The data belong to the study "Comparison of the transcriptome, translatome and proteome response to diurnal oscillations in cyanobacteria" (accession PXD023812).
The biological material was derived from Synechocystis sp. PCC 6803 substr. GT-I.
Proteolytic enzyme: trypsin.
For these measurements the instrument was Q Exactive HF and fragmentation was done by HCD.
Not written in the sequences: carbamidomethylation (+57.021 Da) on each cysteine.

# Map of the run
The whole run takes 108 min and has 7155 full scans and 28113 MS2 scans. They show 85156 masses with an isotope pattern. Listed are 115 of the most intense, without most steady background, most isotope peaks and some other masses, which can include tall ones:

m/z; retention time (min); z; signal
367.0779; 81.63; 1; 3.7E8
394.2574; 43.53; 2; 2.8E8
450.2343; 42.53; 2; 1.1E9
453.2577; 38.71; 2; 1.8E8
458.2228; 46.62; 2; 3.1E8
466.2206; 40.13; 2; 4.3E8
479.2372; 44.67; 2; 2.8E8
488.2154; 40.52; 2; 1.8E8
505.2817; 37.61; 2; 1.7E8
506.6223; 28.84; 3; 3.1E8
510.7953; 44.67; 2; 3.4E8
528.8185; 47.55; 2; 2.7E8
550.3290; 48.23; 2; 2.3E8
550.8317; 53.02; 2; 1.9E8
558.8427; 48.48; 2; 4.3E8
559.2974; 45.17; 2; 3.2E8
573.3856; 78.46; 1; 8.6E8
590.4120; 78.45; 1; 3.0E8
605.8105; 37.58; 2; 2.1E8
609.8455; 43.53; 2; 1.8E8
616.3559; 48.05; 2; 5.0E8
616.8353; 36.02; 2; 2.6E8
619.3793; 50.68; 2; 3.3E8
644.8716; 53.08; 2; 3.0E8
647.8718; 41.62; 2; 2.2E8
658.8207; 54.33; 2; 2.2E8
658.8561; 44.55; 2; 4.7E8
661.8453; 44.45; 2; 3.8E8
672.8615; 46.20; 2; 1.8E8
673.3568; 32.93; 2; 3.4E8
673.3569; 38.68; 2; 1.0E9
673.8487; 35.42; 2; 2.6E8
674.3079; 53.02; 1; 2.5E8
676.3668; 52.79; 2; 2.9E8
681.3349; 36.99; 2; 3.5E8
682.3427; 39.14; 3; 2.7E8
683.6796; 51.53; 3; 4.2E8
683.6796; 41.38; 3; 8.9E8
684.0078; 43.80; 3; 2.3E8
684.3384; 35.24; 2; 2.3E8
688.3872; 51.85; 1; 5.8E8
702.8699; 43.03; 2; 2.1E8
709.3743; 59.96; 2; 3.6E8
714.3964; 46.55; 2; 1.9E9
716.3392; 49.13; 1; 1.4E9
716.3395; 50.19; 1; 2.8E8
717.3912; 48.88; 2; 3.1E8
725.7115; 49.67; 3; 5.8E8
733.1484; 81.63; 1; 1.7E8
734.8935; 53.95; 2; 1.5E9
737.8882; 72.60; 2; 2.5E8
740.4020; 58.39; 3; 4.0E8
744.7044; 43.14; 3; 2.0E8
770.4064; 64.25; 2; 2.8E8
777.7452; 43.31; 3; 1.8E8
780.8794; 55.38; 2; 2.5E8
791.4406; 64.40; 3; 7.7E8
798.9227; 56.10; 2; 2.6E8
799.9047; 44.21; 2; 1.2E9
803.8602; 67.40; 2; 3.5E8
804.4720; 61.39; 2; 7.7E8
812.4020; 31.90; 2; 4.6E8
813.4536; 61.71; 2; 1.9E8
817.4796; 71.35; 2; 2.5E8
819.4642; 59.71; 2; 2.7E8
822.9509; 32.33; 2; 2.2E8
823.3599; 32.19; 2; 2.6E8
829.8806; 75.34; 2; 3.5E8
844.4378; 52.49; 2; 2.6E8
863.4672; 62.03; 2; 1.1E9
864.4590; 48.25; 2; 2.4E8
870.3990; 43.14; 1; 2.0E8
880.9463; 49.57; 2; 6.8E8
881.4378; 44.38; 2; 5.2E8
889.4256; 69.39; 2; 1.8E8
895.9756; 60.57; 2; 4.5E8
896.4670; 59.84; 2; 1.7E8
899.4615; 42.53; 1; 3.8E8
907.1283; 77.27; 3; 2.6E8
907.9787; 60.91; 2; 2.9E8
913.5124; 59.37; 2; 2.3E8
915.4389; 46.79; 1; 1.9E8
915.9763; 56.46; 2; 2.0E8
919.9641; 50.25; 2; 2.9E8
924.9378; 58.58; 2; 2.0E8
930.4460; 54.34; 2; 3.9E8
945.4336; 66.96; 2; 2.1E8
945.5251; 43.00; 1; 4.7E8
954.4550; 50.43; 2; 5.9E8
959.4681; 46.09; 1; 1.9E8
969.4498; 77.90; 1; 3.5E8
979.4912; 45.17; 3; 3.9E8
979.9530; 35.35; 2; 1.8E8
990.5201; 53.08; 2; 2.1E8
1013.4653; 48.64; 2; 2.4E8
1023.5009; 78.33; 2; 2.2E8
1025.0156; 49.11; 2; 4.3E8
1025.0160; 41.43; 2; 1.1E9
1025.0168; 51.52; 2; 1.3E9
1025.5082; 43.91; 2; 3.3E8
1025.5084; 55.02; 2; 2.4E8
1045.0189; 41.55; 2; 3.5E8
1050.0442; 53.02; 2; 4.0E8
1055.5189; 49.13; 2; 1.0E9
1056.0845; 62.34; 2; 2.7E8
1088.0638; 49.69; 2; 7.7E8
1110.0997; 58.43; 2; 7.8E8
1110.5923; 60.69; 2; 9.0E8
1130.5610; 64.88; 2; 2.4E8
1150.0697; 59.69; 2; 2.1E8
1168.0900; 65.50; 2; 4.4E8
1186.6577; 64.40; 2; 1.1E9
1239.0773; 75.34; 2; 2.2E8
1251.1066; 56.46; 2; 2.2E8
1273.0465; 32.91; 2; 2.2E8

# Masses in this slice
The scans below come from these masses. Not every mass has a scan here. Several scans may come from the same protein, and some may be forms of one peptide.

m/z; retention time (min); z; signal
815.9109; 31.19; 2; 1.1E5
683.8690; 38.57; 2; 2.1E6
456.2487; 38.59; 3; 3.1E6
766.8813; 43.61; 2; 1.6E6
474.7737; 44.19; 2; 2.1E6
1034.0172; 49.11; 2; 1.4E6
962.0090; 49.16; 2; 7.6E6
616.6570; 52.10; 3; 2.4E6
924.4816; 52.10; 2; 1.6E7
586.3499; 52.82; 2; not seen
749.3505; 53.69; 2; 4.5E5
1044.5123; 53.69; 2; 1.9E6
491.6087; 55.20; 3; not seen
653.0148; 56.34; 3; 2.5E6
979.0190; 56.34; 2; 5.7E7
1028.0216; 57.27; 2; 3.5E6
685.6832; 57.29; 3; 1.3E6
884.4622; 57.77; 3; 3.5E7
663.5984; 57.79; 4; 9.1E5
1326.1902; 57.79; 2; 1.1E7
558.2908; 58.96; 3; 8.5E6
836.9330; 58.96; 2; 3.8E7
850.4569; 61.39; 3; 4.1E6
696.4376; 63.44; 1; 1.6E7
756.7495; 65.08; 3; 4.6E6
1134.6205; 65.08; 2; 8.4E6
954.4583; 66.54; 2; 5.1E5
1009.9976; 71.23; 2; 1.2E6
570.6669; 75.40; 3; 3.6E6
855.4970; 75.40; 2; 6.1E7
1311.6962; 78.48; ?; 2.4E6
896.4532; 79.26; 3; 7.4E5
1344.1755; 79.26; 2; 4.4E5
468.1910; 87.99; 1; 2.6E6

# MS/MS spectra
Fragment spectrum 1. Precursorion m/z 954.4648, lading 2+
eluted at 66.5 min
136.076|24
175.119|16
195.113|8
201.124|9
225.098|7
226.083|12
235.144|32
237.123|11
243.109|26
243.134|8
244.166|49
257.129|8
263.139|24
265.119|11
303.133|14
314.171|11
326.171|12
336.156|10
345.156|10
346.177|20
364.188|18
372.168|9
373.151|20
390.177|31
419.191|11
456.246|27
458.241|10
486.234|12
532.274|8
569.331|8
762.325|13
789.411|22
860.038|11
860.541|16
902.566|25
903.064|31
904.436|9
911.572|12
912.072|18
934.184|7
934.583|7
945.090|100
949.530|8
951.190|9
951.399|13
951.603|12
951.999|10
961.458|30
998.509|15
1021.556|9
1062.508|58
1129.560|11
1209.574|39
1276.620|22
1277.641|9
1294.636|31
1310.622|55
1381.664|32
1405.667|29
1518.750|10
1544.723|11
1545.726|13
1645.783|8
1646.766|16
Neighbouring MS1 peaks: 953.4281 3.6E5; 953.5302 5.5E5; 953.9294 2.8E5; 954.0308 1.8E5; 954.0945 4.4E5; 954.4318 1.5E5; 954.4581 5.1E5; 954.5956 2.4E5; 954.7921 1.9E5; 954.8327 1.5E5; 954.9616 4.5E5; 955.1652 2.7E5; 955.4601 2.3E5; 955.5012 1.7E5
Ion assignments: 225.10 [b2-H2O]; 226.08 [b2-NH3]; 243.11 [b2]; 244.17 [y2]; 326.17 [int. LPD]; 372.17 [b3-H2O]; 373.15 [b3-NH3]; 390.18 [b3]; 456.25 [y4]; 486.23 [b4-NH3]; 569.33 [y5]; 998.51 [y9]; 1129.56 [y10]; 1276.62 [y11]; 1405.67 [y12]; 1518.75 [y13]; 1646.77 [b14-H2O]
Proposed sequence: QNFIEFMDSLNLPDPK [almost certain]
From: Slr1259 protein (slr1259, P73799)

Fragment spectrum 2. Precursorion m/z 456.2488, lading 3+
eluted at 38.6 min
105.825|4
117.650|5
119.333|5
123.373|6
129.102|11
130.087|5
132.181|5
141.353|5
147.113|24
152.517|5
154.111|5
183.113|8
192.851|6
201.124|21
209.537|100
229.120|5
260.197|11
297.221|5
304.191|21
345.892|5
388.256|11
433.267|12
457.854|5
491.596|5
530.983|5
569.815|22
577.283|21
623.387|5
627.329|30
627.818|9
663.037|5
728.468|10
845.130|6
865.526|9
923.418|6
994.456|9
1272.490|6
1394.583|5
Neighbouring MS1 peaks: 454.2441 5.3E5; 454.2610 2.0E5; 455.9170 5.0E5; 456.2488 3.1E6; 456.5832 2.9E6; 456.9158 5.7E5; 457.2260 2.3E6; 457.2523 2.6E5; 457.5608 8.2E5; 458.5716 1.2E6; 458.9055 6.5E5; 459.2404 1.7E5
Ion assignments: 129.10 [y1-H2O]; 130.09 [y1-NH3]; 147.11 [y1]; 201.12 [a2]; 229.12 [b2]; 260.20 [y2]; 388.26 [y4]; 433.27 [y8(2+)]; 569.82 [y11(2+)]; 627.33 [y12(2+)]; 728.47 [y7]; 865.53 [y8]
Proposed sequence: LDDGTHNLLGAIK [almost certain]
From: IMP dehydrogenase subunit (guaB, P73853)

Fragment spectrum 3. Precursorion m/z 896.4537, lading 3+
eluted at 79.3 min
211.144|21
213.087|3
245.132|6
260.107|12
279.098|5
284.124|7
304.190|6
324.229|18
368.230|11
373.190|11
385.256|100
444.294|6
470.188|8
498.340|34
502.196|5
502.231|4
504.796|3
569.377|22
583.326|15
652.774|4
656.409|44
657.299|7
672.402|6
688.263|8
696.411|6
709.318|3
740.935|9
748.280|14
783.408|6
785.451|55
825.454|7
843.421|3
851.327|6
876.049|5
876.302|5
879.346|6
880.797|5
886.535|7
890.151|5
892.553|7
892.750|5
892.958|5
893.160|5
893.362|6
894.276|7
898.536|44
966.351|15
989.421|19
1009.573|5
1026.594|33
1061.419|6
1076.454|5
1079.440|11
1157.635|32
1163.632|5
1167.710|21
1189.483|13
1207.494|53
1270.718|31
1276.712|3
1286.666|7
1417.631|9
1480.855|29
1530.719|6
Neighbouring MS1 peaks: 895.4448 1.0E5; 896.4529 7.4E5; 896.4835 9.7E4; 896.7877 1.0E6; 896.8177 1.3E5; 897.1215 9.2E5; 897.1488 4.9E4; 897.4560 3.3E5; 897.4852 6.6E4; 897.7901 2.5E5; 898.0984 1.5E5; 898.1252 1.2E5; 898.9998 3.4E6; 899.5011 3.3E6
Ion assignments: 211.14 [int. PI]; 213.09 [int. PD]; 245.13 [int. LM]; 260.11 [int. MQ]; 279.10 [int. YD]; 284.12 [int. PDA]; 324.23 [int. PIL]; 368.23 [y3-NH3]; 373.19 [int. LMQ]; 385.26 [y3]; 470.19 [int. PDAGE]; 498.34 [y4]; 502.20 [b5]; 502.23 [int. MQLE]; 504.80 [y9-H2O(2+)]; 569.38 [y5]; 583.33 [int. PILMQ]; 656.41 [y6]; 688.26 [b7]; 696.41 [int. PILMQL]; 740.94 [y13(2+)]; 785.45 [y7]; 851.33 [b8]; 898.54 [y8]; 966.35 [b9]; 1009.57 [y9-NH3]; 1026.59 [y9]; 1061.42 [b10-H2O]; 1079.44 [b10]; 1157.64 [y10]; 1189.48 [b11-H2O]; 1207.49 [b11]; 1270.72 [y11]; 1417.63 [b13]; 1480.86 [y13]; 1530.72 [b14]
Proposed sequence: MSPDAGEYDLQPILMQLESAIPLR [almost certain]
From: Sll5033 protein (sll5033, Q6ZEU7)

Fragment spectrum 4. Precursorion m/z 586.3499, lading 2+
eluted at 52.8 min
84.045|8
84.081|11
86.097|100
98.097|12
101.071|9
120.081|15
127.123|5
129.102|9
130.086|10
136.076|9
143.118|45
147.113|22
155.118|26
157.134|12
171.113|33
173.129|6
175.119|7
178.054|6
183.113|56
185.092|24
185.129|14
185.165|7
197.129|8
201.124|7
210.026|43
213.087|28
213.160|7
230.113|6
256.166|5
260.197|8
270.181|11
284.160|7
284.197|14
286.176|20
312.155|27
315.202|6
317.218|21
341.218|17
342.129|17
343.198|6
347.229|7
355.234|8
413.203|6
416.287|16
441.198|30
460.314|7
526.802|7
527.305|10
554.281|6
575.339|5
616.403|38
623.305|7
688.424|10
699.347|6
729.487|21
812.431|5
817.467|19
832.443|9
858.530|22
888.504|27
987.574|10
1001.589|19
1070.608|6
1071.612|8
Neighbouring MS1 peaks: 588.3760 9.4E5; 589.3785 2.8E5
Ion assignments: 84.05 [imm E-H2O]; 84.08 [imm K-NH3]; 86.10 [imm L/I]; 129.10 [y1-H2O]; 130.09 [y1-NH3]; 143.12 [a2]; 147.11 [y1]; 171.11 [b2]; 260.20 [y2]; 284.20 [b3]; 347.23 [y3]; 355.23 [b4]; 460.31 [y4]; 575.34 [y5]; 688.42 [y6]; 817.47 [y7]; 888.50 [y8]; 1001.59 [y9]
Proposed sequence: AVLAELDLSLK [almost certain]
From: Sll1109 protein (sll1109, P74708)

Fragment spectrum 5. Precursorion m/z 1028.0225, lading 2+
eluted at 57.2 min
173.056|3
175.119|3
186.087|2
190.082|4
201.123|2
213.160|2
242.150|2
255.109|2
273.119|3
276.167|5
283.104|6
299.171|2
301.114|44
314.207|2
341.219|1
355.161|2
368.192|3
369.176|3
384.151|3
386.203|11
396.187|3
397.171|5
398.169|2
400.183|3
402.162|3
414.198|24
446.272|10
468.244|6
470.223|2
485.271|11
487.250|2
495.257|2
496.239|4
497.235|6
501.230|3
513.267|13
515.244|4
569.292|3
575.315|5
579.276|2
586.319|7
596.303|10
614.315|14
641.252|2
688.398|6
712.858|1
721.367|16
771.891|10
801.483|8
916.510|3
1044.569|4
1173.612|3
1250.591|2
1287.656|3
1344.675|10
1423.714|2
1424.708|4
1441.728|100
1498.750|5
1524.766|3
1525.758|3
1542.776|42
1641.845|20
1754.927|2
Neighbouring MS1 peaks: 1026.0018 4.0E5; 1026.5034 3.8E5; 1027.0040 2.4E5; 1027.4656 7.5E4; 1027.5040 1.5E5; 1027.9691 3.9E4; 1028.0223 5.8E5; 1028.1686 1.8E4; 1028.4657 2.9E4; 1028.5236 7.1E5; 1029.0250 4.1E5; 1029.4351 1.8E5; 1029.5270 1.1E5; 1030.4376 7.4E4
Ion assignments: 173.06 [b2]; 175.12 [y1]; 186.09 [int. GQ]; 201.12 [int. VT]; 213.16 [int. IV]; 242.15 [int. QI]; 273.12 [a3]; 276.17 [y2]; 283.10 [b3-H2O]; 299.17 [int. GQI]; 301.11 [b3]; 314.21 [int. IVT]; 341.22 [int. QIV]; 386.20 [a4]; 396.19 [b4-H2O]; 397.17 [b4-NH3]; 398.17 [int. PGNE]; 414.20 [b4]; 446.27 [y4]; 485.27 [a5]; 495.26 [b5-H2O]; 496.24 [b5-NH3]; 513.27 [b5]; 575.32 [y5]; 586.32 [a6]; 596.30 [b6-H2O]; 614.32 [b6]; 641.25 [int. PGNEQD]; 688.40 [y6]; 712.86 [y13-NH3(2+)]; 721.37 [y13(2+)]; 771.89 [y14(2+)]; 801.48 [y7]; 916.51 [y8]; 1044.57 [y9]; 1173.61 [y10]; 1287.66 [y11]; 1344.68 [y12]; 1423.71 [y13-H2O]; 1424.71 [y13-NH3]; 1441.73 [y13]; 1524.77 [y14-H2O]; 1525.76 [y14-NH3]; 1542.78 [y14]; 1641.85 [y15]; 1754.93 [y16]
Proposed sequence: N(+0.98)GQIVTPGNEQDILEGITR [highly likely]
From: Probable branched-chain-amino-acid aminotransferase (ilvE, P54691)

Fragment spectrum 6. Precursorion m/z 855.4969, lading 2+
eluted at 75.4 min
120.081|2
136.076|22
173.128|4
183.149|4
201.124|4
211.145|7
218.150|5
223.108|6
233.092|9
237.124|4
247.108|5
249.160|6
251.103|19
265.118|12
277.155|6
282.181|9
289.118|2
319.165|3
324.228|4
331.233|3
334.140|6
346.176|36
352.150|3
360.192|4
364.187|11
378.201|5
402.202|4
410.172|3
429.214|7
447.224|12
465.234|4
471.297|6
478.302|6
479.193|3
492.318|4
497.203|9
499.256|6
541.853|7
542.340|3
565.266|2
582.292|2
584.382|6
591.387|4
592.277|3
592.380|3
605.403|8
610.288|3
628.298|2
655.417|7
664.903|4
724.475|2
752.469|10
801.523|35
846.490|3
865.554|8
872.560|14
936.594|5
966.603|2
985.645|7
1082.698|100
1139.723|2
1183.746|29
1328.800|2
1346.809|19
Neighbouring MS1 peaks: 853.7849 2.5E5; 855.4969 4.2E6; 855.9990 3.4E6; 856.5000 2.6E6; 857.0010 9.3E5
Ion assignments: 120.08 [imm F]; 136.08 [imm Y]; 183.15 [int. PL-CO]; 201.12 [y2-NH3]; 211.15 [int. PL]; 218.15 [y2]; 223.11 [a2]; 233.09 [b2-H2O]; 237.12 [int. YT-CO]; 247.11 [int. YT-H2O]; 249.16 [int. IY-CO]; 251.10 [b2]; 265.12 [int. YT]; 277.16 [int. IY]; 282.18 [int. PLA]; 324.23 [int. PLL]; 331.23 [y3]; 346.18 [b3-H2O]; 360.19 [int. IYT-H2O]; 364.19 [b3]; 378.20 [int. IYT]; 465.23 [int. SIYT]; 471.30 [int. PLLF]; 478.30 [y4]; 492.32 [int. PLAPL]; 541.85 [y10(2+)]; 584.38 [int. PLLFL]; 591.39 [y5]; 592.38 [y11(2+)]; 605.40 [int. PLAPLL]; 610.29 [b5-H2O]; 628.30 [b5]; 655.42 [int. PLLFLA]; 664.90 [y12-H2O(2+)]; 801.52 [y7]; 846.49 [precursor-H2O(2+)]; 872.56 [y8]; 985.65 [y9]; 1082.70 [y10]; 1183.75 [y11]; 1328.80 [y12-H2O]; 1346.81 [y12]
Proposed sequence: YSIYTPLAPLLFLAK [almost certain]
From: Sll1109 protein (sll1109, P74708)

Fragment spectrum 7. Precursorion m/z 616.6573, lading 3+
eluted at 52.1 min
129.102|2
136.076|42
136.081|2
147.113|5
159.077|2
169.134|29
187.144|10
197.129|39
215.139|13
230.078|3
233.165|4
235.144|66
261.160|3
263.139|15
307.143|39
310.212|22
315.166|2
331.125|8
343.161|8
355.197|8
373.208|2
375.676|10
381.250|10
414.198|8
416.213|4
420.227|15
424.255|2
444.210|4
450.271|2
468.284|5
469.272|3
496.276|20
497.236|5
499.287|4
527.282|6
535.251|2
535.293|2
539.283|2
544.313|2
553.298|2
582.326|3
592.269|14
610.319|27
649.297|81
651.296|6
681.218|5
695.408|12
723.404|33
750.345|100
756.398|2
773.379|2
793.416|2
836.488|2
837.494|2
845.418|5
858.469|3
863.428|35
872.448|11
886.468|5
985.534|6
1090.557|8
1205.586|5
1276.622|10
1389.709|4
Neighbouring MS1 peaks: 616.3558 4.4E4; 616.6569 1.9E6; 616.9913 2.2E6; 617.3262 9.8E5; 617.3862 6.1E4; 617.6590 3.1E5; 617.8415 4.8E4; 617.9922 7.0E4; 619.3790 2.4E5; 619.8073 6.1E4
Ion assignments: 129.10 [y1-H2O]; 136.08 [imm Y]; 147.11 [y1]; 159.08 [int. TG]; 169.13 [int. VP-CO]; 187.14 [int. IT-CO]; 197.13 [int. VP]; 215.14 [int. IT]; 230.08 [int. DGG]; 235.14 [a2]; 263.14 [b2]; 307.14 [y2]; 310.21 [int. PVI]; 331.13 [int. TGGD]; 343.16 [int. DGGI]; 375.68 [y7(2+)]; 381.25 [int. PVIA]; 420.23 [y3]; 496.28 [int. PVIAD]; 535.25 [y4]; 553.30 [int. PVIADG]; 649.30 [y6]; 750.35 [y7]; 793.42 [y16(2+)]; 845.42 [y8-H2O]; 863.43 [y8]; 872.45 [b9]; 985.53 [b10]; 1090.56 [y11]; 1205.59 [y12]; 1276.62 [y13]; 1389.71 [y14]
Proposed sequence: YVPVIADGGIITGGDICK [almost certain]
From: IMP dehydrogenase subunit (guaB, P73853)

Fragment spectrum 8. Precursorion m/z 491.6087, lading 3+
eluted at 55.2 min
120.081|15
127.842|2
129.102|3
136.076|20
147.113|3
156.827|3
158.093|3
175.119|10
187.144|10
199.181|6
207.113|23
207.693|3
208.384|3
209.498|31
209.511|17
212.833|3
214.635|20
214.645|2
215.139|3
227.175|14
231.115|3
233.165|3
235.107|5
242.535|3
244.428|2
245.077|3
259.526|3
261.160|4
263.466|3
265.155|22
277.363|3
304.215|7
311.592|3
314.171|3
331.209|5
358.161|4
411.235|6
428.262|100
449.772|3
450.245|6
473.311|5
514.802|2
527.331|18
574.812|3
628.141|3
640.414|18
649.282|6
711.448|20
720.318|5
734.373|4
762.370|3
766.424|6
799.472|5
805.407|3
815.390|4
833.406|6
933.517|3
Ion assignments: 136.08 [imm Y]; 158.09 [y1-NH3]; 175.12 [y1]; 207.11 [a2]; 214.64 [y4(2+)]; 215.14 [y4(2+) 13C]; 235.11 [b2]; 245.08 [int. DE]; 314.17 [int. EIA]; 331.21 [y3]; 358.16 [int. IDE]; 411.24 [y4-NH3]; 428.26 [y4]; 527.33 [y5]; 640.41 [y6]; 649.28 [b6]; 711.45 [y7]; 734.37 [a7]; 762.37 [b7]; 805.41 [a8]; 815.39 [b8-H2O]; 833.41 [b8]
Proposed sequence: AYGIDEIALVPGVR [almost certain]
From: IMP dehydrogenase subunit (guaB, P73853)

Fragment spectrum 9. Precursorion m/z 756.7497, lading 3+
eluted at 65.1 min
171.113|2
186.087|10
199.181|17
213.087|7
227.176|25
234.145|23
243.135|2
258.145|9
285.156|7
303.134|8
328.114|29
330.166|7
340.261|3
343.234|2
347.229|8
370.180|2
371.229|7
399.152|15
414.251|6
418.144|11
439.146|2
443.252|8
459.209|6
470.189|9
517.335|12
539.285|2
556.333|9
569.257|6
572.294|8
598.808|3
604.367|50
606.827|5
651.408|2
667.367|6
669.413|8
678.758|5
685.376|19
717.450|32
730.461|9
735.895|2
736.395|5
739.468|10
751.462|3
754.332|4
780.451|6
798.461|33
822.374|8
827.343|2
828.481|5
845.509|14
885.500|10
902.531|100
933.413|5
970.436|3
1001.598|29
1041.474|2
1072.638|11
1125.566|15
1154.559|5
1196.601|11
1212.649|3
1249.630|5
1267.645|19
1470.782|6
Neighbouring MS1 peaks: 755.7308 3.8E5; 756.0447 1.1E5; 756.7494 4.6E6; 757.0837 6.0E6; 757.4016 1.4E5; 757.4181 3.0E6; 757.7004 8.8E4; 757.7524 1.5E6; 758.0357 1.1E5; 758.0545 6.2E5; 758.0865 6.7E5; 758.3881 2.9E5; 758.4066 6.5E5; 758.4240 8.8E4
Ion assignments: 171.11 [int. AV]; 186.09 [int. GQ]; 199.18 [a2]; 213.09 [int. PD]; 227.18 [b2]; 234.15 [y2]; 243.14 [int. LE]; 258.15 [int. ISG]; 285.16 [int. VGQ]; 328.11 [int. PDD]; 330.17 [int. LTD]; 340.26 [b3]; 347.23 [y3]; 371.23 [int. ISGL]; 399.15 [int. PDDA]; 414.25 [y8-H2O(2+)]; 443.25 [y9-NH3(2+)]; 459.21 [int. TDLE]; 470.19 [int. PDDAA]; 517.34 [y5]; 556.33 [b5]; 569.26 [int. PDDAAV]; 604.37 [y6]; 651.41 [b6-H2O]; 669.41 [b6]; 717.45 [y7]; 735.90 [y15(2+)]; 780.45 [b7-H2O]; 798.46 [b7]; 828.48 [y8-NH3]; 845.51 [y8]; 885.50 [y9-NH3]; 902.53 [y9]; 1001.60 [y10]; 1072.64 [y11]; 1125.57 [b10]; 1196.60 [b11]; 1249.63 [b12-H2O]; 1267.65 [b12]; 1470.78 [y15]
Proposed sequence: ILLTDLEPDDAAVGQISGLISK [almost certain]
From: Sll0443 protein (sll0443, P74685)

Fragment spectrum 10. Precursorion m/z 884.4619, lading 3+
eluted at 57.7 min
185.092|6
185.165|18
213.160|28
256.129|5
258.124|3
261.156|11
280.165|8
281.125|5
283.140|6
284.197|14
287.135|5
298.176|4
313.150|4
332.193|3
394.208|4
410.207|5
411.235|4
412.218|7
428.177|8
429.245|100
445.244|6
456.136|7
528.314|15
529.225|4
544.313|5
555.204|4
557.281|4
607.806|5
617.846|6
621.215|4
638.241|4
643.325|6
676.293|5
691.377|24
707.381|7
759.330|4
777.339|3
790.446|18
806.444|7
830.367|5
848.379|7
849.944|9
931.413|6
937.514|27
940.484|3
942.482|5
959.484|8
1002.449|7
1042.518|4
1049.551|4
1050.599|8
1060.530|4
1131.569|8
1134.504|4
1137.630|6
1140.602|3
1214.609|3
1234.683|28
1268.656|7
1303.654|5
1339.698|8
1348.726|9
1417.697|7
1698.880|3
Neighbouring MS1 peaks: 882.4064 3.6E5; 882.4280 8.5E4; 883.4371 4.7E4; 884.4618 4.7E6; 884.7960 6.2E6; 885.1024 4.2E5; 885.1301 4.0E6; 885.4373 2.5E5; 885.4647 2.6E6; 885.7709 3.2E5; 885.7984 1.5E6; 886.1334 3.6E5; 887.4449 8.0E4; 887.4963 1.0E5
Ion assignments: 185.09 [int. PS]; 185.17 [a2]; 213.16 [b2]; 256.13 [int. APS]; 261.16 [y2]; 280.17 [int. PSL-H2O]; 283.14 [int. ANP]; 284.20 [b3]; 287.14 [int. TAN]; 298.18 [int. PSL]; 313.15 [int. PSQ]; 332.19 [y3]; 410.21 [int. FVY]; 411.24 [y4-H2O]; 412.22 [y4-NH3]; 428.18 [int. PSQD]; 429.25 [y4]; 445.24 [int. PSLF]; 528.31 [y5]; 529.23 [int. PSQDT]; 544.31 [int. PSLFV]; 617.85 [y11(2+)]; 676.29 [int. PSQDTF]; 691.38 [y6]; 707.38 [int. PSLFVY]; 790.45 [y7]; 937.51 [y8]; 959.48 [b9]; 1042.52 [b10-H2O]; 1050.60 [y9]; 1060.53 [b10]; 1131.57 [b11]; 1137.63 [y10]; 1214.61 [b12-H2O]; 1234.68 [y11]; 1303.65 [b13]; 1348.73 [y12]; 1417.70 [b14]
Proposed sequence: IVAPSQDTFTATANPSLFVYVPANK [almost certain]
From: Sll1891 protein (sll1891, P74109)

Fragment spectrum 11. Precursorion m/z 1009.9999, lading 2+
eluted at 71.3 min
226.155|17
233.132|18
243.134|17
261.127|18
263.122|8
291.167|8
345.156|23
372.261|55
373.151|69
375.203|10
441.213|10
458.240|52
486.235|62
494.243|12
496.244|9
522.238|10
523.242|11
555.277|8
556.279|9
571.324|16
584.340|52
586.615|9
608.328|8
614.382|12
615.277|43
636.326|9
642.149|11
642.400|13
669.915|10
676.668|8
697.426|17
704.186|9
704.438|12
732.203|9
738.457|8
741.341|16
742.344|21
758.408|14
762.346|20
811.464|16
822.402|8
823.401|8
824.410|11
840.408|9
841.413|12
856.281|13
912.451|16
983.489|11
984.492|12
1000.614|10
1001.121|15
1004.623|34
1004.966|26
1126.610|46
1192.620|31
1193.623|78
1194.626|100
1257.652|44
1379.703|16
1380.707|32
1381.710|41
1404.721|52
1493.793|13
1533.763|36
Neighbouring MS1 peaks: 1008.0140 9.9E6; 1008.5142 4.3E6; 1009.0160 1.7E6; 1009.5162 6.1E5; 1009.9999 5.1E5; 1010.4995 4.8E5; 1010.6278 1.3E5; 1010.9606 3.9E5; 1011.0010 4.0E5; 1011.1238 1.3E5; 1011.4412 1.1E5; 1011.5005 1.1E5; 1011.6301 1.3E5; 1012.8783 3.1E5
Ion assignments: 345.16 [a3]; 372.26 [y3]; 373.15 [b3]; 375.20 [int. NFI]; 458.24 [a4]; 486.24 [b4]; 584.34 [y5]; 615.28 [b5]; 697.43 [y6]; 762.35 [b6]; 811.46 [y7]; 1126.61 [y10]; 1257.65 [y11]; 1404.72 [y12]; 1533.76 [y13]
Proposed sequence: (-17.03)-QNFIEFMDSLNLPDPKK [almost certain]
From: Slr1259 protein (slr1259, P73799)

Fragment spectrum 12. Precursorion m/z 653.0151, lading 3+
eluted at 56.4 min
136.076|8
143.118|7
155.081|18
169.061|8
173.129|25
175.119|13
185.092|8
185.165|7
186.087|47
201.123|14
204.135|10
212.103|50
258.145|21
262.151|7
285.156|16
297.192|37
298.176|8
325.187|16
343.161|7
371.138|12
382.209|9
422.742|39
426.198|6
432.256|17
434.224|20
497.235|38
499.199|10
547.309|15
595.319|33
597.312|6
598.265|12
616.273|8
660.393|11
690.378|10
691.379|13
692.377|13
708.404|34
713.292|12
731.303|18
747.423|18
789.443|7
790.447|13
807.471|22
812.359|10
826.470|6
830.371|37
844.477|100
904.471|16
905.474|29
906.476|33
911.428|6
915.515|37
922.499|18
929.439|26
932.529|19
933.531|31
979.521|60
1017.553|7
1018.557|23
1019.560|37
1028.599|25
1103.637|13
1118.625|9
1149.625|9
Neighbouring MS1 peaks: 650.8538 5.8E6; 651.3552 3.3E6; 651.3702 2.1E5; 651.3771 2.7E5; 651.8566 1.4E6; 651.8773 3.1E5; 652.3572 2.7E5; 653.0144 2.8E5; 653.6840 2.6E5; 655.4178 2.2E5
Ion assignments: 204.14 [y2]; 298.18 [int. PSL]; 343.16 [int. QVD]; 371.14 [b3-H2O]; 422.74 [y8(2+)]; 434.22 [y4]; 499.20 [b4-H2O]; 547.31 [y5]; 598.27 [b5-H2O]; 616.27 [b5]; 660.39 [y6]; 713.29 [b6-H2O]; 731.30 [b6]; 747.42 [y7]; 812.36 [b7-H2O]; 826.47 [y8-H2O]; 830.37 [b7]; 844.48 [y8]; 911.43 [b8-H2O]; 915.52 [y9]; 929.44 [b8]; 1028.60 [y10]
Proposed sequence: EMQQVDVVIAPSLLTEGK [almost certain]
From: IMP dehydrogenase subunit (guaB, P73853)

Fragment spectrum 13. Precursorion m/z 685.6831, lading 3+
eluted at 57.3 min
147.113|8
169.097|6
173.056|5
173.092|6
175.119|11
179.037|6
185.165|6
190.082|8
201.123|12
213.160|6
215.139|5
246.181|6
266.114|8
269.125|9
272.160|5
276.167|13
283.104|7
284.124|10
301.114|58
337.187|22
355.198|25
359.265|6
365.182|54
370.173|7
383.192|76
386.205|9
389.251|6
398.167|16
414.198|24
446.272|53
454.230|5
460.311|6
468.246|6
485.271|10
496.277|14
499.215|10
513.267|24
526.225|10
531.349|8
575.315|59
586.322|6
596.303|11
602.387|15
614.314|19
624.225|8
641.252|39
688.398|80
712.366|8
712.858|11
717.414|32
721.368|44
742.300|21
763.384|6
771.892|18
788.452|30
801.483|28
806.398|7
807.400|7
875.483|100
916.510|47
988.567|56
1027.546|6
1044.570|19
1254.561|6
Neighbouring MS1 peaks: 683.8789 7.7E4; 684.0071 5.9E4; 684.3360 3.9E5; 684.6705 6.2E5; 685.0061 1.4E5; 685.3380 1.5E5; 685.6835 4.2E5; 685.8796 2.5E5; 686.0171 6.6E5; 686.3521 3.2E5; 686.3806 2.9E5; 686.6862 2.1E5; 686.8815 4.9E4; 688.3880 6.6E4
Same neutral mass as scan 5, at another charge and at about the same time. Recurring here: scan 5's y4, y5, y6, y7, y8, y9, y13(2+) and y14(2+).
Ion assignments: 173.06 [b2]; 175.12 [y1]; 185.17 [int. IV-CO]; 201.12 [int. VT]; 213.16 [int. IV]; 215.14 [int. IT]; 269.13 [int. PGN]; 272.16 [int. GIT]; 276.17 [y2]; 283.10 [b3-H2O]; 301.11 [b3]; 355.20 [int. VTPG]; 370.17 [int. TPGN]; 386.21 [a4]; 389.25 [y3]; 398.17 [int. PGNE]; 414.20 [b4]; 446.27 [y4]; 485.27 [a5]; 513.27 [b5]; 526.23 [int. PGNEQ]; 575.32 [y5]; 586.32 [a6]; 596.30 [b6-H2O]; 614.31 [b6]; 641.25 [int. PGNEQD]; 688.40 [y6]; 712.37 [y13-H2O(2+)]; 712.86 [y13-NH3(2+)]; 721.37 [y13(2+)]; 763.38 [y14-NH3(2+)]; 771.89 [y14(2+)]; 801.48 [y7]; 916.51 [y8]; 1027.55 [y9-NH3]; 1044.57 [y9]; 1254.56 [b12]
Proposed sequence: N(+0.98)GQIVTPGNEQDILEGITR [almost certain]
From: Probable branched-chain-amino-acid aminotransferase (ilvE, P54691)

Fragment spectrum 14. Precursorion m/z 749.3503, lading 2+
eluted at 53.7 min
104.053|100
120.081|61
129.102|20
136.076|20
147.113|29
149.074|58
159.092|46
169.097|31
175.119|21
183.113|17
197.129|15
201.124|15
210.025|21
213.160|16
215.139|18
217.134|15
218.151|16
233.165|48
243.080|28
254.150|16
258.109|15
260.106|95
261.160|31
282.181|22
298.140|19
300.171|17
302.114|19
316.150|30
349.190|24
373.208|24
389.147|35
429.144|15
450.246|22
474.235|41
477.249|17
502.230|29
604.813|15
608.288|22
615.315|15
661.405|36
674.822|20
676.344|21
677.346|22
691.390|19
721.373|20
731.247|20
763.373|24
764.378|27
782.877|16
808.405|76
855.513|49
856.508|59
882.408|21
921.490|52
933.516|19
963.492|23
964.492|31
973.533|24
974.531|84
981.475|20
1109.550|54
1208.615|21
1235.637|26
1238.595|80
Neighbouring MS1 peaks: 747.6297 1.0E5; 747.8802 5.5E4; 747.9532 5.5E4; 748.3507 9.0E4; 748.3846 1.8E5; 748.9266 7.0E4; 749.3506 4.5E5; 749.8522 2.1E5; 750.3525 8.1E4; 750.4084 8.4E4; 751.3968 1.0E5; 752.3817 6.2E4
Ion assignments: 104.05 [imm M]; 129.10 [y1-H2O]; 147.11 [y1]; 201.12 [y2-NH3]; 218.15 [y2]; 243.08 [b2-NH3]; 260.11 [b2]; 349.19 [y3]; 389.15 [b3]; 429.14 [b4-NH3]; 477.25 [y4]; 608.29 [y5]; 674.82 [y12-H2O(2+)]; 721.37 [y6]; 808.41 [y7]; 921.49 [y8]; 1109.55 [y10]; 1238.60 [y11]
Proposed sequence: MQEGMLSLMQMAK [almost certain]
From: Acetyl-coenzyme A carboxylase carboxyl transferase subunit beta (accD, Q57417)

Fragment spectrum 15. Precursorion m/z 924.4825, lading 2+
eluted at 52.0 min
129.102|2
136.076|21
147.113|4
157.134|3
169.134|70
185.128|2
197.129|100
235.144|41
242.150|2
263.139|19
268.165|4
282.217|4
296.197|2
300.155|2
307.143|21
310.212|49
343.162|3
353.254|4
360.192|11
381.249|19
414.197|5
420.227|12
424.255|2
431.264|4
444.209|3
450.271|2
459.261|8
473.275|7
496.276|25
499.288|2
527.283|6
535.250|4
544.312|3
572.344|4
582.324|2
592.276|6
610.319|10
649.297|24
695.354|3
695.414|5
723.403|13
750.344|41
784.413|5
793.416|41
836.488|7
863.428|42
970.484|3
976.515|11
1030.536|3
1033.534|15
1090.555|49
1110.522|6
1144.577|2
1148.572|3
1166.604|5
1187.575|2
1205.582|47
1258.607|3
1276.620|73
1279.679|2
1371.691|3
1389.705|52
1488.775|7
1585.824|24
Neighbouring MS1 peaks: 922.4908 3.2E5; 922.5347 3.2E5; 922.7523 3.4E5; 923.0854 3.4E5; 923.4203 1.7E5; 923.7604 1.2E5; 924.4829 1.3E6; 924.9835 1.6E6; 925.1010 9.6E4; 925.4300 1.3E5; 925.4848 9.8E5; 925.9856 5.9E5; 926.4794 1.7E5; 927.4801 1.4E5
The same neutral mass as scan 7, at another charge and at about the same time. The peaks in common include that scan's y6, y7, y8, y11, y12, y13, y14 and y16(2+).
Ion assignments: 129.10 [y1-H2O]; 136.08 [imm Y]; 147.11 [y1]; 157.13 [int. IA-CO]; 169.13 [int. VP-CO]; 185.13 [int. IA]; 197.13 [int. VP]; 235.14 [a2]; 263.14 [b2]; 296.20 [int. VPV]; 300.16 [int. IAD]; 307.14 [y2]; 310.21 [int. PVI]; 343.16 [int. DGGI]; 360.19 [b3]; 381.25 [int. PVIA]; 420.23 [y3]; 431.26 [a4]; 459.26 [b4]; 496.28 [int. PVIAD]; 535.25 [y4]; 572.34 [b5]; 592.28 [y5]; 649.30 [y6]; 695.35 [y14(2+)]; 750.34 [y7]; 784.41 [y16-H2O(2+)]; 793.42 [y16(2+)]; 863.43 [y8]; 976.52 [y9]; 1033.53 [y10]; 1090.56 [y11]; 1187.58 [y12-H2O]; 1205.58 [y12]; 1258.61 [y13-H2O]; 1276.62 [y13]; 1371.69 [y14-H2O]; 1389.71 [y14]; 1488.78 [y15]; 1585.82 [y16]
Proposed sequence: YVPVIADGGIITGGDICK [almost certain]
From: IMP dehydrogenase subunit (guaB, P73853)

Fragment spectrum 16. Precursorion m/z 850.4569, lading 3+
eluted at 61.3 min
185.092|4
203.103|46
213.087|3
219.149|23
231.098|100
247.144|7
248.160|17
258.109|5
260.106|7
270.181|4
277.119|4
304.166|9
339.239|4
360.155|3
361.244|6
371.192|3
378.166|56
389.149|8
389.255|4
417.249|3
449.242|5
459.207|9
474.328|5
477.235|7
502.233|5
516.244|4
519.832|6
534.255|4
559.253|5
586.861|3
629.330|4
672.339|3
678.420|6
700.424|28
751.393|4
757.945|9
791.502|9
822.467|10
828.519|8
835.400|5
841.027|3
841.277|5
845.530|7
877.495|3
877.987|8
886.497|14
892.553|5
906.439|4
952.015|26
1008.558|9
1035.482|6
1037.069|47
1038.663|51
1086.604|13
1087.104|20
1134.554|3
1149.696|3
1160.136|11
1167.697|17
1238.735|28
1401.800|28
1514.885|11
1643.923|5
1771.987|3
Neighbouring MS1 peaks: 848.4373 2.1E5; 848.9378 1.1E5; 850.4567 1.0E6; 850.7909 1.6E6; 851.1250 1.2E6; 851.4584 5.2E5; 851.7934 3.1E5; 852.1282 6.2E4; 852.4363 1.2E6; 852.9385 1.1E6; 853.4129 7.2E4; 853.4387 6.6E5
Ion assignments: 203.10 [a2]; 213.09 [b2-H2O]; 219.15 [int. FV-CO]; 231.10 [b2]; 247.14 [int. FV]; 248.16 [y2]; 258.11 [int. QE]; 260.11 [int. MQ]; 270.18 [int. VGL]; 277.12 [int. EF]; 304.17 [int. FVG]; 339.24 [int. PIK]; 360.16 [b3-H2O]; 361.24 [y3]; 371.19 [int. QEL]; 378.17 [b3]; 389.15 [int. MQE]; 417.25 [int. FVGL]; 449.24 [a4]; 474.33 [y4]; 477.24 [b4]; 502.23 [int. LMQE]; 516.24 [b5-H2O]; 519.83 [y9(2+)]; 534.26 [b5]; 629.33 [b6-H2O]; 678.42 [int. PIKPEL]; 700.42 [y6]; 757.95 [y13(2+)]; 822.47 [y14(2+)]; 828.52 [y7]; 877.50 [y15-H2O(2+)]; 877.99 [y15-NH3(2+)]; 886.50 [y15(2+)]; 906.44 [b8]; 952.02 [y16(2+)]; 1008.56 [y17(2+)]; 1035.48 [b9]; 1037.07 [y18(2+)]; 1038.66 [y9]; 1086.60 [y19(2+)]; 1087.10 [y19(2+) 13C]; 1149.70 [y10-H2O]; 1160.14 [y20(2+)]; 1167.70 [y10]; 1238.74 [y11]; 1401.80 [y12]; 1514.89 [y13]; 1643.92 [y14]; 1771.99 [y15]
Proposed sequence: TEFVGLMQELYAEPIKPELITK [almost certain]
From: IMP dehydrogenase subunit (guaB, P73853)

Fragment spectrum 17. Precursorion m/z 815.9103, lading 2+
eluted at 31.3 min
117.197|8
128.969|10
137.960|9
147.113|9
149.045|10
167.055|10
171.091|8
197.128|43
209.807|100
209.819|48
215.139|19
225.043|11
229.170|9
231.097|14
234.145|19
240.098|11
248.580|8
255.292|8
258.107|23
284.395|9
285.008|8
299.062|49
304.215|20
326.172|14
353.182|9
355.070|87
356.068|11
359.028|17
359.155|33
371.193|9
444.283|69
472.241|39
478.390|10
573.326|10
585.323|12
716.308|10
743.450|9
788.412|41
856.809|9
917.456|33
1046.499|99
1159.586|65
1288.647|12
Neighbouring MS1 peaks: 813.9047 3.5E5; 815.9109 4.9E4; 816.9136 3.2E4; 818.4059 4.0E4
Ion assignments: 147.11 [y1]; 197.13 [b2-H2O]; 215.14 [b2]; 231.10 [int. TE]; 234.15 [y2]; 240.10 [int. EQ-H2O]; 258.11 [int. EQ]; 326.17 [b3-H2O]; 353.18 [int. EQI-H2O]; 359.16 [int. TEQ]; 371.19 [int. EQI]; 444.28 [y4]; 472.24 [b4]; 573.33 [y5]; 585.32 [b5]; 788.41 [y7]; 917.46 [y8]; 1046.50 [y9]; 1159.59 [y10]
Proposed sequence: ITEQIEETNEPLSK [almost certain]
From: Sll1891 protein (sll1891, P74109)

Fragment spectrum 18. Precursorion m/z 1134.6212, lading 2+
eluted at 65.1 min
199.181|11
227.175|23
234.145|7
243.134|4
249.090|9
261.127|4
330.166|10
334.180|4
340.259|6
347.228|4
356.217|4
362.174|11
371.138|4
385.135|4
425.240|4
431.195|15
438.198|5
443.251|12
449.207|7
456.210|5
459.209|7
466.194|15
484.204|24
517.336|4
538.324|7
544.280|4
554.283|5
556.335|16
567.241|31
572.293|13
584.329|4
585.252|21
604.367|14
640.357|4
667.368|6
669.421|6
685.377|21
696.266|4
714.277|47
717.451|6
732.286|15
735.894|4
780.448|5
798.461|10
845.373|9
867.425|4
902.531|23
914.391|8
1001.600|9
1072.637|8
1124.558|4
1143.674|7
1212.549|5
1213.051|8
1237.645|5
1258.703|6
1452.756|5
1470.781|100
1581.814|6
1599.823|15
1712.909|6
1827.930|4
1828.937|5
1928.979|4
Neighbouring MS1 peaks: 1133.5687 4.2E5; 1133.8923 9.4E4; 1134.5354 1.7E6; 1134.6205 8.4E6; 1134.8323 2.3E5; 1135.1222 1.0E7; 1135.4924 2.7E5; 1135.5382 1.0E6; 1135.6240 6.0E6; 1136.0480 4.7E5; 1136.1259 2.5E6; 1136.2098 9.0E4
The same neutral mass as scan 9, in a different charge state and at about the same time. The peaks in common include scan 9's y5, y6, y7, y9, y10, y11, y15 and y15(2+).
Ion assignments: 199.18 [a2]; 227.18 [b2]; 234.15 [y2]; 243.13 [int. LE]; 330.17 [int. LTD]; 340.26 [b3]; 347.23 [y3]; 443.25 [int. LLTD]; 459.21 [int. TDLE]; 517.34 [y5]; 538.32 [b5-H2O]; 556.34 [b5]; 604.37 [y6]; 669.42 [b6]; 717.45 [y7]; 735.89 [y15(2+)]; 780.45 [b7-H2O]; 798.46 [b7]; 902.53 [y9]; 1001.60 [y10]; 1072.64 [y11]; 1143.67 [y12]; 1258.70 [y13]; 1470.78 [y15]; 1581.81 [y16-H2O]; 1599.82 [y16]; 1712.91 [y17]; 1827.93 [y18]; 1828.94 [y18 13C]; 1928.98 [y19]
Proposed sequence: ILLTDLEPDDAAVGQISGLISK [almost certain]
From: Sll0443 protein (sll0443, P74685)

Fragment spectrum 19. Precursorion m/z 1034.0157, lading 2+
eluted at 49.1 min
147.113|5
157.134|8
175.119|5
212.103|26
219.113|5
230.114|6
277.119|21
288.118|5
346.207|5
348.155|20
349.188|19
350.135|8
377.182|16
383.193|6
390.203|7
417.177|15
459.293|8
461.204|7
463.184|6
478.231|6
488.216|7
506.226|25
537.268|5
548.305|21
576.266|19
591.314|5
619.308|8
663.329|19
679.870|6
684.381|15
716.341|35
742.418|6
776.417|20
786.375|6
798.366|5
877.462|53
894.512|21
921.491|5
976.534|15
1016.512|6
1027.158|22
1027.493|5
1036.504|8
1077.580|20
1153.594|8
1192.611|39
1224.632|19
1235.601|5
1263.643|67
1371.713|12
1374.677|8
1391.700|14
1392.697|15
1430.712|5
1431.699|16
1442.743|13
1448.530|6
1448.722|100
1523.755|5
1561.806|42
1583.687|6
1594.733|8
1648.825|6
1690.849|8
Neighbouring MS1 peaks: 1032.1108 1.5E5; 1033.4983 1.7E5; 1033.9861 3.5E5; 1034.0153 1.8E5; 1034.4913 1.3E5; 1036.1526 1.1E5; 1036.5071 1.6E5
Ion assignments: 147.11 [y1]; 212.10 [b3-H2O]; 219.11 [int. AF]; 230.11 [b3]; 277.12 [int. FE]; 288.12 [int. ADT]; 348.16 [int. AFE]; 349.19 [a4]; 377.18 [b4]; 390.20 [int. FEL]; 478.23 [a5]; 488.22 [b5-H2O]; 506.23 [b5]; 548.31 [y5]; 591.31 [a6]; 619.31 [b6]; 663.33 [y6]; 776.42 [y7]; 786.38 [b8-H2O]; 877.46 [y8]; 976.53 [y9]; 1077.58 [y10]; 1192.61 [y11]; 1263.64 [y12]; 1374.68 [y13-NH3]; 1391.70 [y13]; 1392.70 [y13 13C]; 1430.71 [y14-H2O]; 1431.70 [y14-NH3]; 1448.72 [y14]; 1561.81 [y15]; 1690.85 [y16]
Proposed sequence: ASAFELGQADTVTLDNSSLK [almost certain]
From: Sll0443 protein (sll0443, P74685)

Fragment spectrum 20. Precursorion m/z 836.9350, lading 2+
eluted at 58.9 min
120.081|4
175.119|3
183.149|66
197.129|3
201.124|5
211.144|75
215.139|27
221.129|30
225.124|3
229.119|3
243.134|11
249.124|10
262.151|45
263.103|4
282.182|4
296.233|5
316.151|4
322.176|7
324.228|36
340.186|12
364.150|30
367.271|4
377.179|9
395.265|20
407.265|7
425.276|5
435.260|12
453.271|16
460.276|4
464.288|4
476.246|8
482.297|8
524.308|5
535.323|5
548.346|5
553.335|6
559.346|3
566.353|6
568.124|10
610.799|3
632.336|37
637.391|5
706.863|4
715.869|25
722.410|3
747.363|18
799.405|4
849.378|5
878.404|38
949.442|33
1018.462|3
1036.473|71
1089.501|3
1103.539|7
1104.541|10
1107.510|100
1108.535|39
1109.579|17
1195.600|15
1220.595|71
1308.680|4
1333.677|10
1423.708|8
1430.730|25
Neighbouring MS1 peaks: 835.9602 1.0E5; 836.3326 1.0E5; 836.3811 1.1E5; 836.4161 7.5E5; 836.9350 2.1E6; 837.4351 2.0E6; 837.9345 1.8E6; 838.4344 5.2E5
Ion assignments: 175.12 [y1]; 183.15 [int. IP-CO]; 211.14 [int. IP]; 215.14 [a2]; 225.12 [b2-H2O]; 243.13 [b2]; 262.15 [y2]; 322.18 [b3-H2O]; 324.23 [int. IPI]; 340.19 [b3]; 377.18 [y3]; 395.27 [int. PIIA]; 425.28 [a4]; 435.26 [b4-H2O]; 453.27 [b4]; 476.25 [y4]; 482.30 [int. PIIAS]; 548.35 [b5-H2O]; 553.34 [int. PIIASA]; 566.35 [b5]; 610.80 [y12(2+)]; 632.34 [y6]; 637.39 [b6]; 706.86 [y14-H2O(2+)]; 715.87 [y14(2+)]; 747.36 [y7]; 878.40 [y8]; 949.44 [y9]; 1018.46 [y10-H2O]; 1036.47 [y10]; 1089.50 [y11-H2O]; 1107.51 [y11]; 1220.60 [y12]; 1333.68 [y13]; 1430.73 [y14]
Proposed sequence: EIPIIASAMDGVVDSR [almost certain]
From: IMP dehydrogenase subunit (guaB, P73853)

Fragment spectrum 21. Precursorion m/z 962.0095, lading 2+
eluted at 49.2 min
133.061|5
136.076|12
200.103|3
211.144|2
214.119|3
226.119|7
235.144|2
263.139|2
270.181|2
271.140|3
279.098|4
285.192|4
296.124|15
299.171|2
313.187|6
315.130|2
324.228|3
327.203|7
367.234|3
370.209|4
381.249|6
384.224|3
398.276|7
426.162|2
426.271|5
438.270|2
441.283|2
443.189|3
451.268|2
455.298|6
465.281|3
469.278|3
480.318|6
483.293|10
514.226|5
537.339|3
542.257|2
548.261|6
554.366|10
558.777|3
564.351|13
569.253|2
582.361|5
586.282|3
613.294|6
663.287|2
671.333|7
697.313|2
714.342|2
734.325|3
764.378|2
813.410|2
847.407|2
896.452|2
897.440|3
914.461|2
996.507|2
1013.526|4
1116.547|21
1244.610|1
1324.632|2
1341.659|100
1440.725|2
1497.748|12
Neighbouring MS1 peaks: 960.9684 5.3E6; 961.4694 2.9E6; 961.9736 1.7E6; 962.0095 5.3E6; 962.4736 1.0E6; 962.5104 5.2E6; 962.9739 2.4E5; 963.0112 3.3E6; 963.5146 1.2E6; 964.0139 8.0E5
Ion assignments: 214.12 [int. GVG]; 226.12 [int. PQ]; 270.18 [b3]; 313.19 [int. GVGV]; 327.20 [b4]; 398.28 [a5]; 426.27 [b5]; 455.30 [a6]; 465.28 [b6-H2O]; 483.29 [b6]; 548.26 [y5]; 554.37 [a7]; 558.78 [y11(2+)]; 564.35 [b7-H2O]; 582.36 [b7]; 663.29 [y6]; 671.33 [y13(2+)]; 734.33 [y7]; 847.41 [y8]; 1116.55 [y11]; 1244.61 [y12]; 1324.63 [y13-NH3]; 1341.66 [y13]; 1440.73 [y14]; 1497.75 [y15]
Proposed sequence: GVLGVGVPQPTAIADCAAAR [almost certain]
From: IMP dehydrogenase subunit (guaB, P73853)

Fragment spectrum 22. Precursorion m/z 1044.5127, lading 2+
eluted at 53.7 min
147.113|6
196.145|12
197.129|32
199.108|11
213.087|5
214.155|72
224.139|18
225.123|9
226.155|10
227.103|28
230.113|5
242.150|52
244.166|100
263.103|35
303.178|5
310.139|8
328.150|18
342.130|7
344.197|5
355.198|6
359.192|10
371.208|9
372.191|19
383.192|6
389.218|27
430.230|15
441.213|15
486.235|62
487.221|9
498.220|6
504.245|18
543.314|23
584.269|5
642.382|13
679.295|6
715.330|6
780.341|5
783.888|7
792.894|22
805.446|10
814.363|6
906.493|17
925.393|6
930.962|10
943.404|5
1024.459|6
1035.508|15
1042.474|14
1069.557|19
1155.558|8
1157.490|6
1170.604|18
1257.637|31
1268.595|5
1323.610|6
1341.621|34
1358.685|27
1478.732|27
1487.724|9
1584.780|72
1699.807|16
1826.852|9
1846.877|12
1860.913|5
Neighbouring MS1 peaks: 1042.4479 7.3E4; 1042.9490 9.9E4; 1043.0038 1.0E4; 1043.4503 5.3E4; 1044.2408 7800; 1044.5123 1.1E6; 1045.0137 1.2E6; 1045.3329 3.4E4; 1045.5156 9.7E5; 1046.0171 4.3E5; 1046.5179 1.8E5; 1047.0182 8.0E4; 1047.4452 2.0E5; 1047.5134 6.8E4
Ion assignments: 147.11 [y1]; 199.11 [int. PE-CO]; 213.09 [int. DP]; 214.16 [a2]; 224.14 [b2-H2O]; 225.12 [b2-NH3]; 226.16 [y2-H2O]; 227.10 [int. PE]; 242.15 [b2]; 244.17 [y2]; 263.10 [int. FD]; 310.14 [int. PET-H2O]; 328.15 [int. PET]; 342.13 [int. DPE]; 359.19 [y3]; 371.21 [b3-H2O]; 372.19 [b3-NH3]; 389.22 [b3]; 430.23 [y4]; 486.24 [b4-H2O]; 487.22 [b4-NH3]; 504.25 [b4]; 543.31 [y5]; 584.27 [b5-NH3]; 642.38 [y6]; 679.30 [int. PETSTY]; 783.89 [y14-H2O(2+)]; 792.89 [y14(2+)]; 805.45 [y7]; 814.36 [b7-NH3]; 906.49 [y8]; 1035.51 [precursor-H2O(2+)]; 1069.56 [y9]; 1170.60 [y10]; 1257.64 [y11]; 1358.69 [y12]; 1487.72 [y13]; 1584.78 [y14]; 1699.81 [y15]; 1826.85 [b16-H2O]; 1846.88 [y16]
Proposed sequence: QLFDPETSTYTYVIADPK [almost certain]
From: Slr1259 protein (slr1259, P73799)

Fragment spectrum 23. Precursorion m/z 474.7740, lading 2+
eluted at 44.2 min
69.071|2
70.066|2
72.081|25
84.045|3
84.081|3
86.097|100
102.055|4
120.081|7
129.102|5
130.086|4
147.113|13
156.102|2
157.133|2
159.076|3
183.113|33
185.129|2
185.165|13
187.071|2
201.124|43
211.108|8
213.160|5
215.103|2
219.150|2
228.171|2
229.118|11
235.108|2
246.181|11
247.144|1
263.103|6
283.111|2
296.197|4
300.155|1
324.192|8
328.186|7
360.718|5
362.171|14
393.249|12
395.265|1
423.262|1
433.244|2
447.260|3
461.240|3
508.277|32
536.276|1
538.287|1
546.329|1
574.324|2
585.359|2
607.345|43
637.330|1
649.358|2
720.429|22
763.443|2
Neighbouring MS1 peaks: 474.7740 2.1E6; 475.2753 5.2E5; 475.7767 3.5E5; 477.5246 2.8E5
Ion assignments: 72.08 [imm V]; 84.05 [imm E-H2O]; 84.08 [imm K-NH3]; 86.10 [imm L/I]; 102.06 [a1]; 120.08 [imm F]; 129.10 [y1-H2O]; 130.09 [y1-NH3]; 147.11 [y1]; 185.17 [int. VI-CO]; 201.12 [a2]; 211.11 [b2-H2O]; 213.16 [int. VI]; 215.10 [int. VD]; 219.15 [int. FV-CO]; 228.17 [y2-H2O]; 229.12 [b2]; 235.11 [int. DF-CO]; 246.18 [y2]; 247.14 [int. FV]; 263.10 [int. DF]; 324.19 [b3-H2O]; 328.19 [int. IVD]; 360.72 [y6(2+)]; 362.17 [int. VDF]; 393.25 [y3]; 423.26 [b4-H2O]; 461.24 [int. VDFV]; 508.28 [y4]; 538.29 [b5-H2O]; 607.35 [y5]; 720.43 [y6]
Proposed sequence: EVIVDFVK [almost certain]
From: Probable branched-chain-amino-acid aminotransferase (ilvE, P54691)

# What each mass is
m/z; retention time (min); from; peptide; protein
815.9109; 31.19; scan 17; ITEQIEETNEPLSK; Sll1891 protein (P74109)
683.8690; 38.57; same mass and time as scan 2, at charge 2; LDDGTHNLLGAIK; guaB
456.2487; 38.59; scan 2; LDDGTHNLLGAIK; guaB
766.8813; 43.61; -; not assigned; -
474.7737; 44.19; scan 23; EVIVDFVK; ilvE
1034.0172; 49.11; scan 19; ASAFELGQADTVTLDNSSLK; Sll0443 protein (P74685)
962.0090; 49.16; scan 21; GVLGVGVPQPTAIADCAAAR; guaB
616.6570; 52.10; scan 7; YVPVIADGGIITGGDICK; guaB
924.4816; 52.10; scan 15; YVPVIADGGIITGGDICK; guaB
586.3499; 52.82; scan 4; AVLAELDLSLK; Sll1109 protein (P74708)
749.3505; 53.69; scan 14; MQEGMLSLMQMAK; accD
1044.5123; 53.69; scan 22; QLFDPETSTYTYVIADPK; Slr1259 protein (P73799)
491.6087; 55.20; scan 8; AYGIDEIALVPGVR; guaB
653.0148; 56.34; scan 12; EMQQVDVVIAPSLLTEGK; guaB
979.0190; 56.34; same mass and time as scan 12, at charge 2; EMQQVDVVIAPSLLTEGK; guaB
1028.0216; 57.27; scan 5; N(+0.98)GQIVTPGNEQDILEGITR; ilvE
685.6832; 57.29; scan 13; N(+0.98)GQIVTPGNEQDILEGITR; ilvE
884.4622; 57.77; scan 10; IVAPSQDTFTATANPSLFVYVPANK; Sll1891 protein (P74109)
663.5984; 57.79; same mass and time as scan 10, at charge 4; IVAPSQDTFTATANPSLFVYVPANK; Sll1891 protein (P74109)
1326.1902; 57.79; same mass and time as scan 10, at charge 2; IVAPSQDTFTATANPSLFVYVPANK; Sll1891 protein (P74109)
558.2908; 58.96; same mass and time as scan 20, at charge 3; EIPIIASAMDGVVDSR; guaB
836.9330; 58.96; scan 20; EIPIIASAMDGVVDSR; guaB
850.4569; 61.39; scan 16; TEFVGLMQELYAEPIKPELITK; guaB
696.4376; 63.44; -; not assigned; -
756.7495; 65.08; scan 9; ILLTDLEPDDAAVGQISGLISK; Sll0443 protein (P74685)
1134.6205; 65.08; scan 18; ILLTDLEPDDAAVGQISGLISK; Sll0443 protein (P74685)
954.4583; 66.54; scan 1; QNFIEFMDSLNLPDPK; Slr1259 protein (P73799)
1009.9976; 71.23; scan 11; (-17.03)-QNFIEFMDSLNLPDPKK; Slr1259 protein (P73799)
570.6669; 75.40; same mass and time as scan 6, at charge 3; YSIYTPLAPLLFLAK; Sll1109 protein (P74708)
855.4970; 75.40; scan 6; YSIYTPLAPLLFLAK; Sll1109 protein (P74708)
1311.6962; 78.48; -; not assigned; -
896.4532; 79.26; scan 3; MSPDAGEYDLQPILMQLESAIPLR; Sll5033 protein (Q6ZEU7)
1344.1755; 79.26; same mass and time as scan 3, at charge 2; MSPDAGEYDLQPILMQLESAIPLR; Sll5033 protein (Q6ZEU7)
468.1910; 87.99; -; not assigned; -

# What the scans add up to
- Scans 1, 11 and 22: 3 peptides of Slr1259 protein (slr1259, P73799). These scans cover residues 5-22 and 198-214 of its 232 residues.
- Scans 2, 7, 8, 12, 15, 16, 20 and 21: 7 peptides of IMP dehydrogenase subunit (guaB, P73853). These scans cover residues 14-27, 46-61, 100-121, 226-245, 255-272, 333-345 and 358-375 of its 387 residues.
- Scans 4 and 6: 2 peptides of Sll1109 protein (sll1109, P74708). These scans cover residues 88-98 and 150-164 of its 194 residues.
- Scans 5, 13 and 23: 2 peptides of Probable branched-chain-amino-acid aminotransferase (ilvE, P54691). These scans cover residues 81-88 and 201-219 of its 305 residues.
- Scans 9, 18 and 19: 2 peptides of Sll0443 protein (sll0443, P74685). These scans cover residues 179-200 and 280-299 of its 469 residues.
- Scans 10 and 17: 2 peptides of Sll1891 protein (sll1891, P74109). These scans cover residues 78-102 and 180-193 of its 252 residues.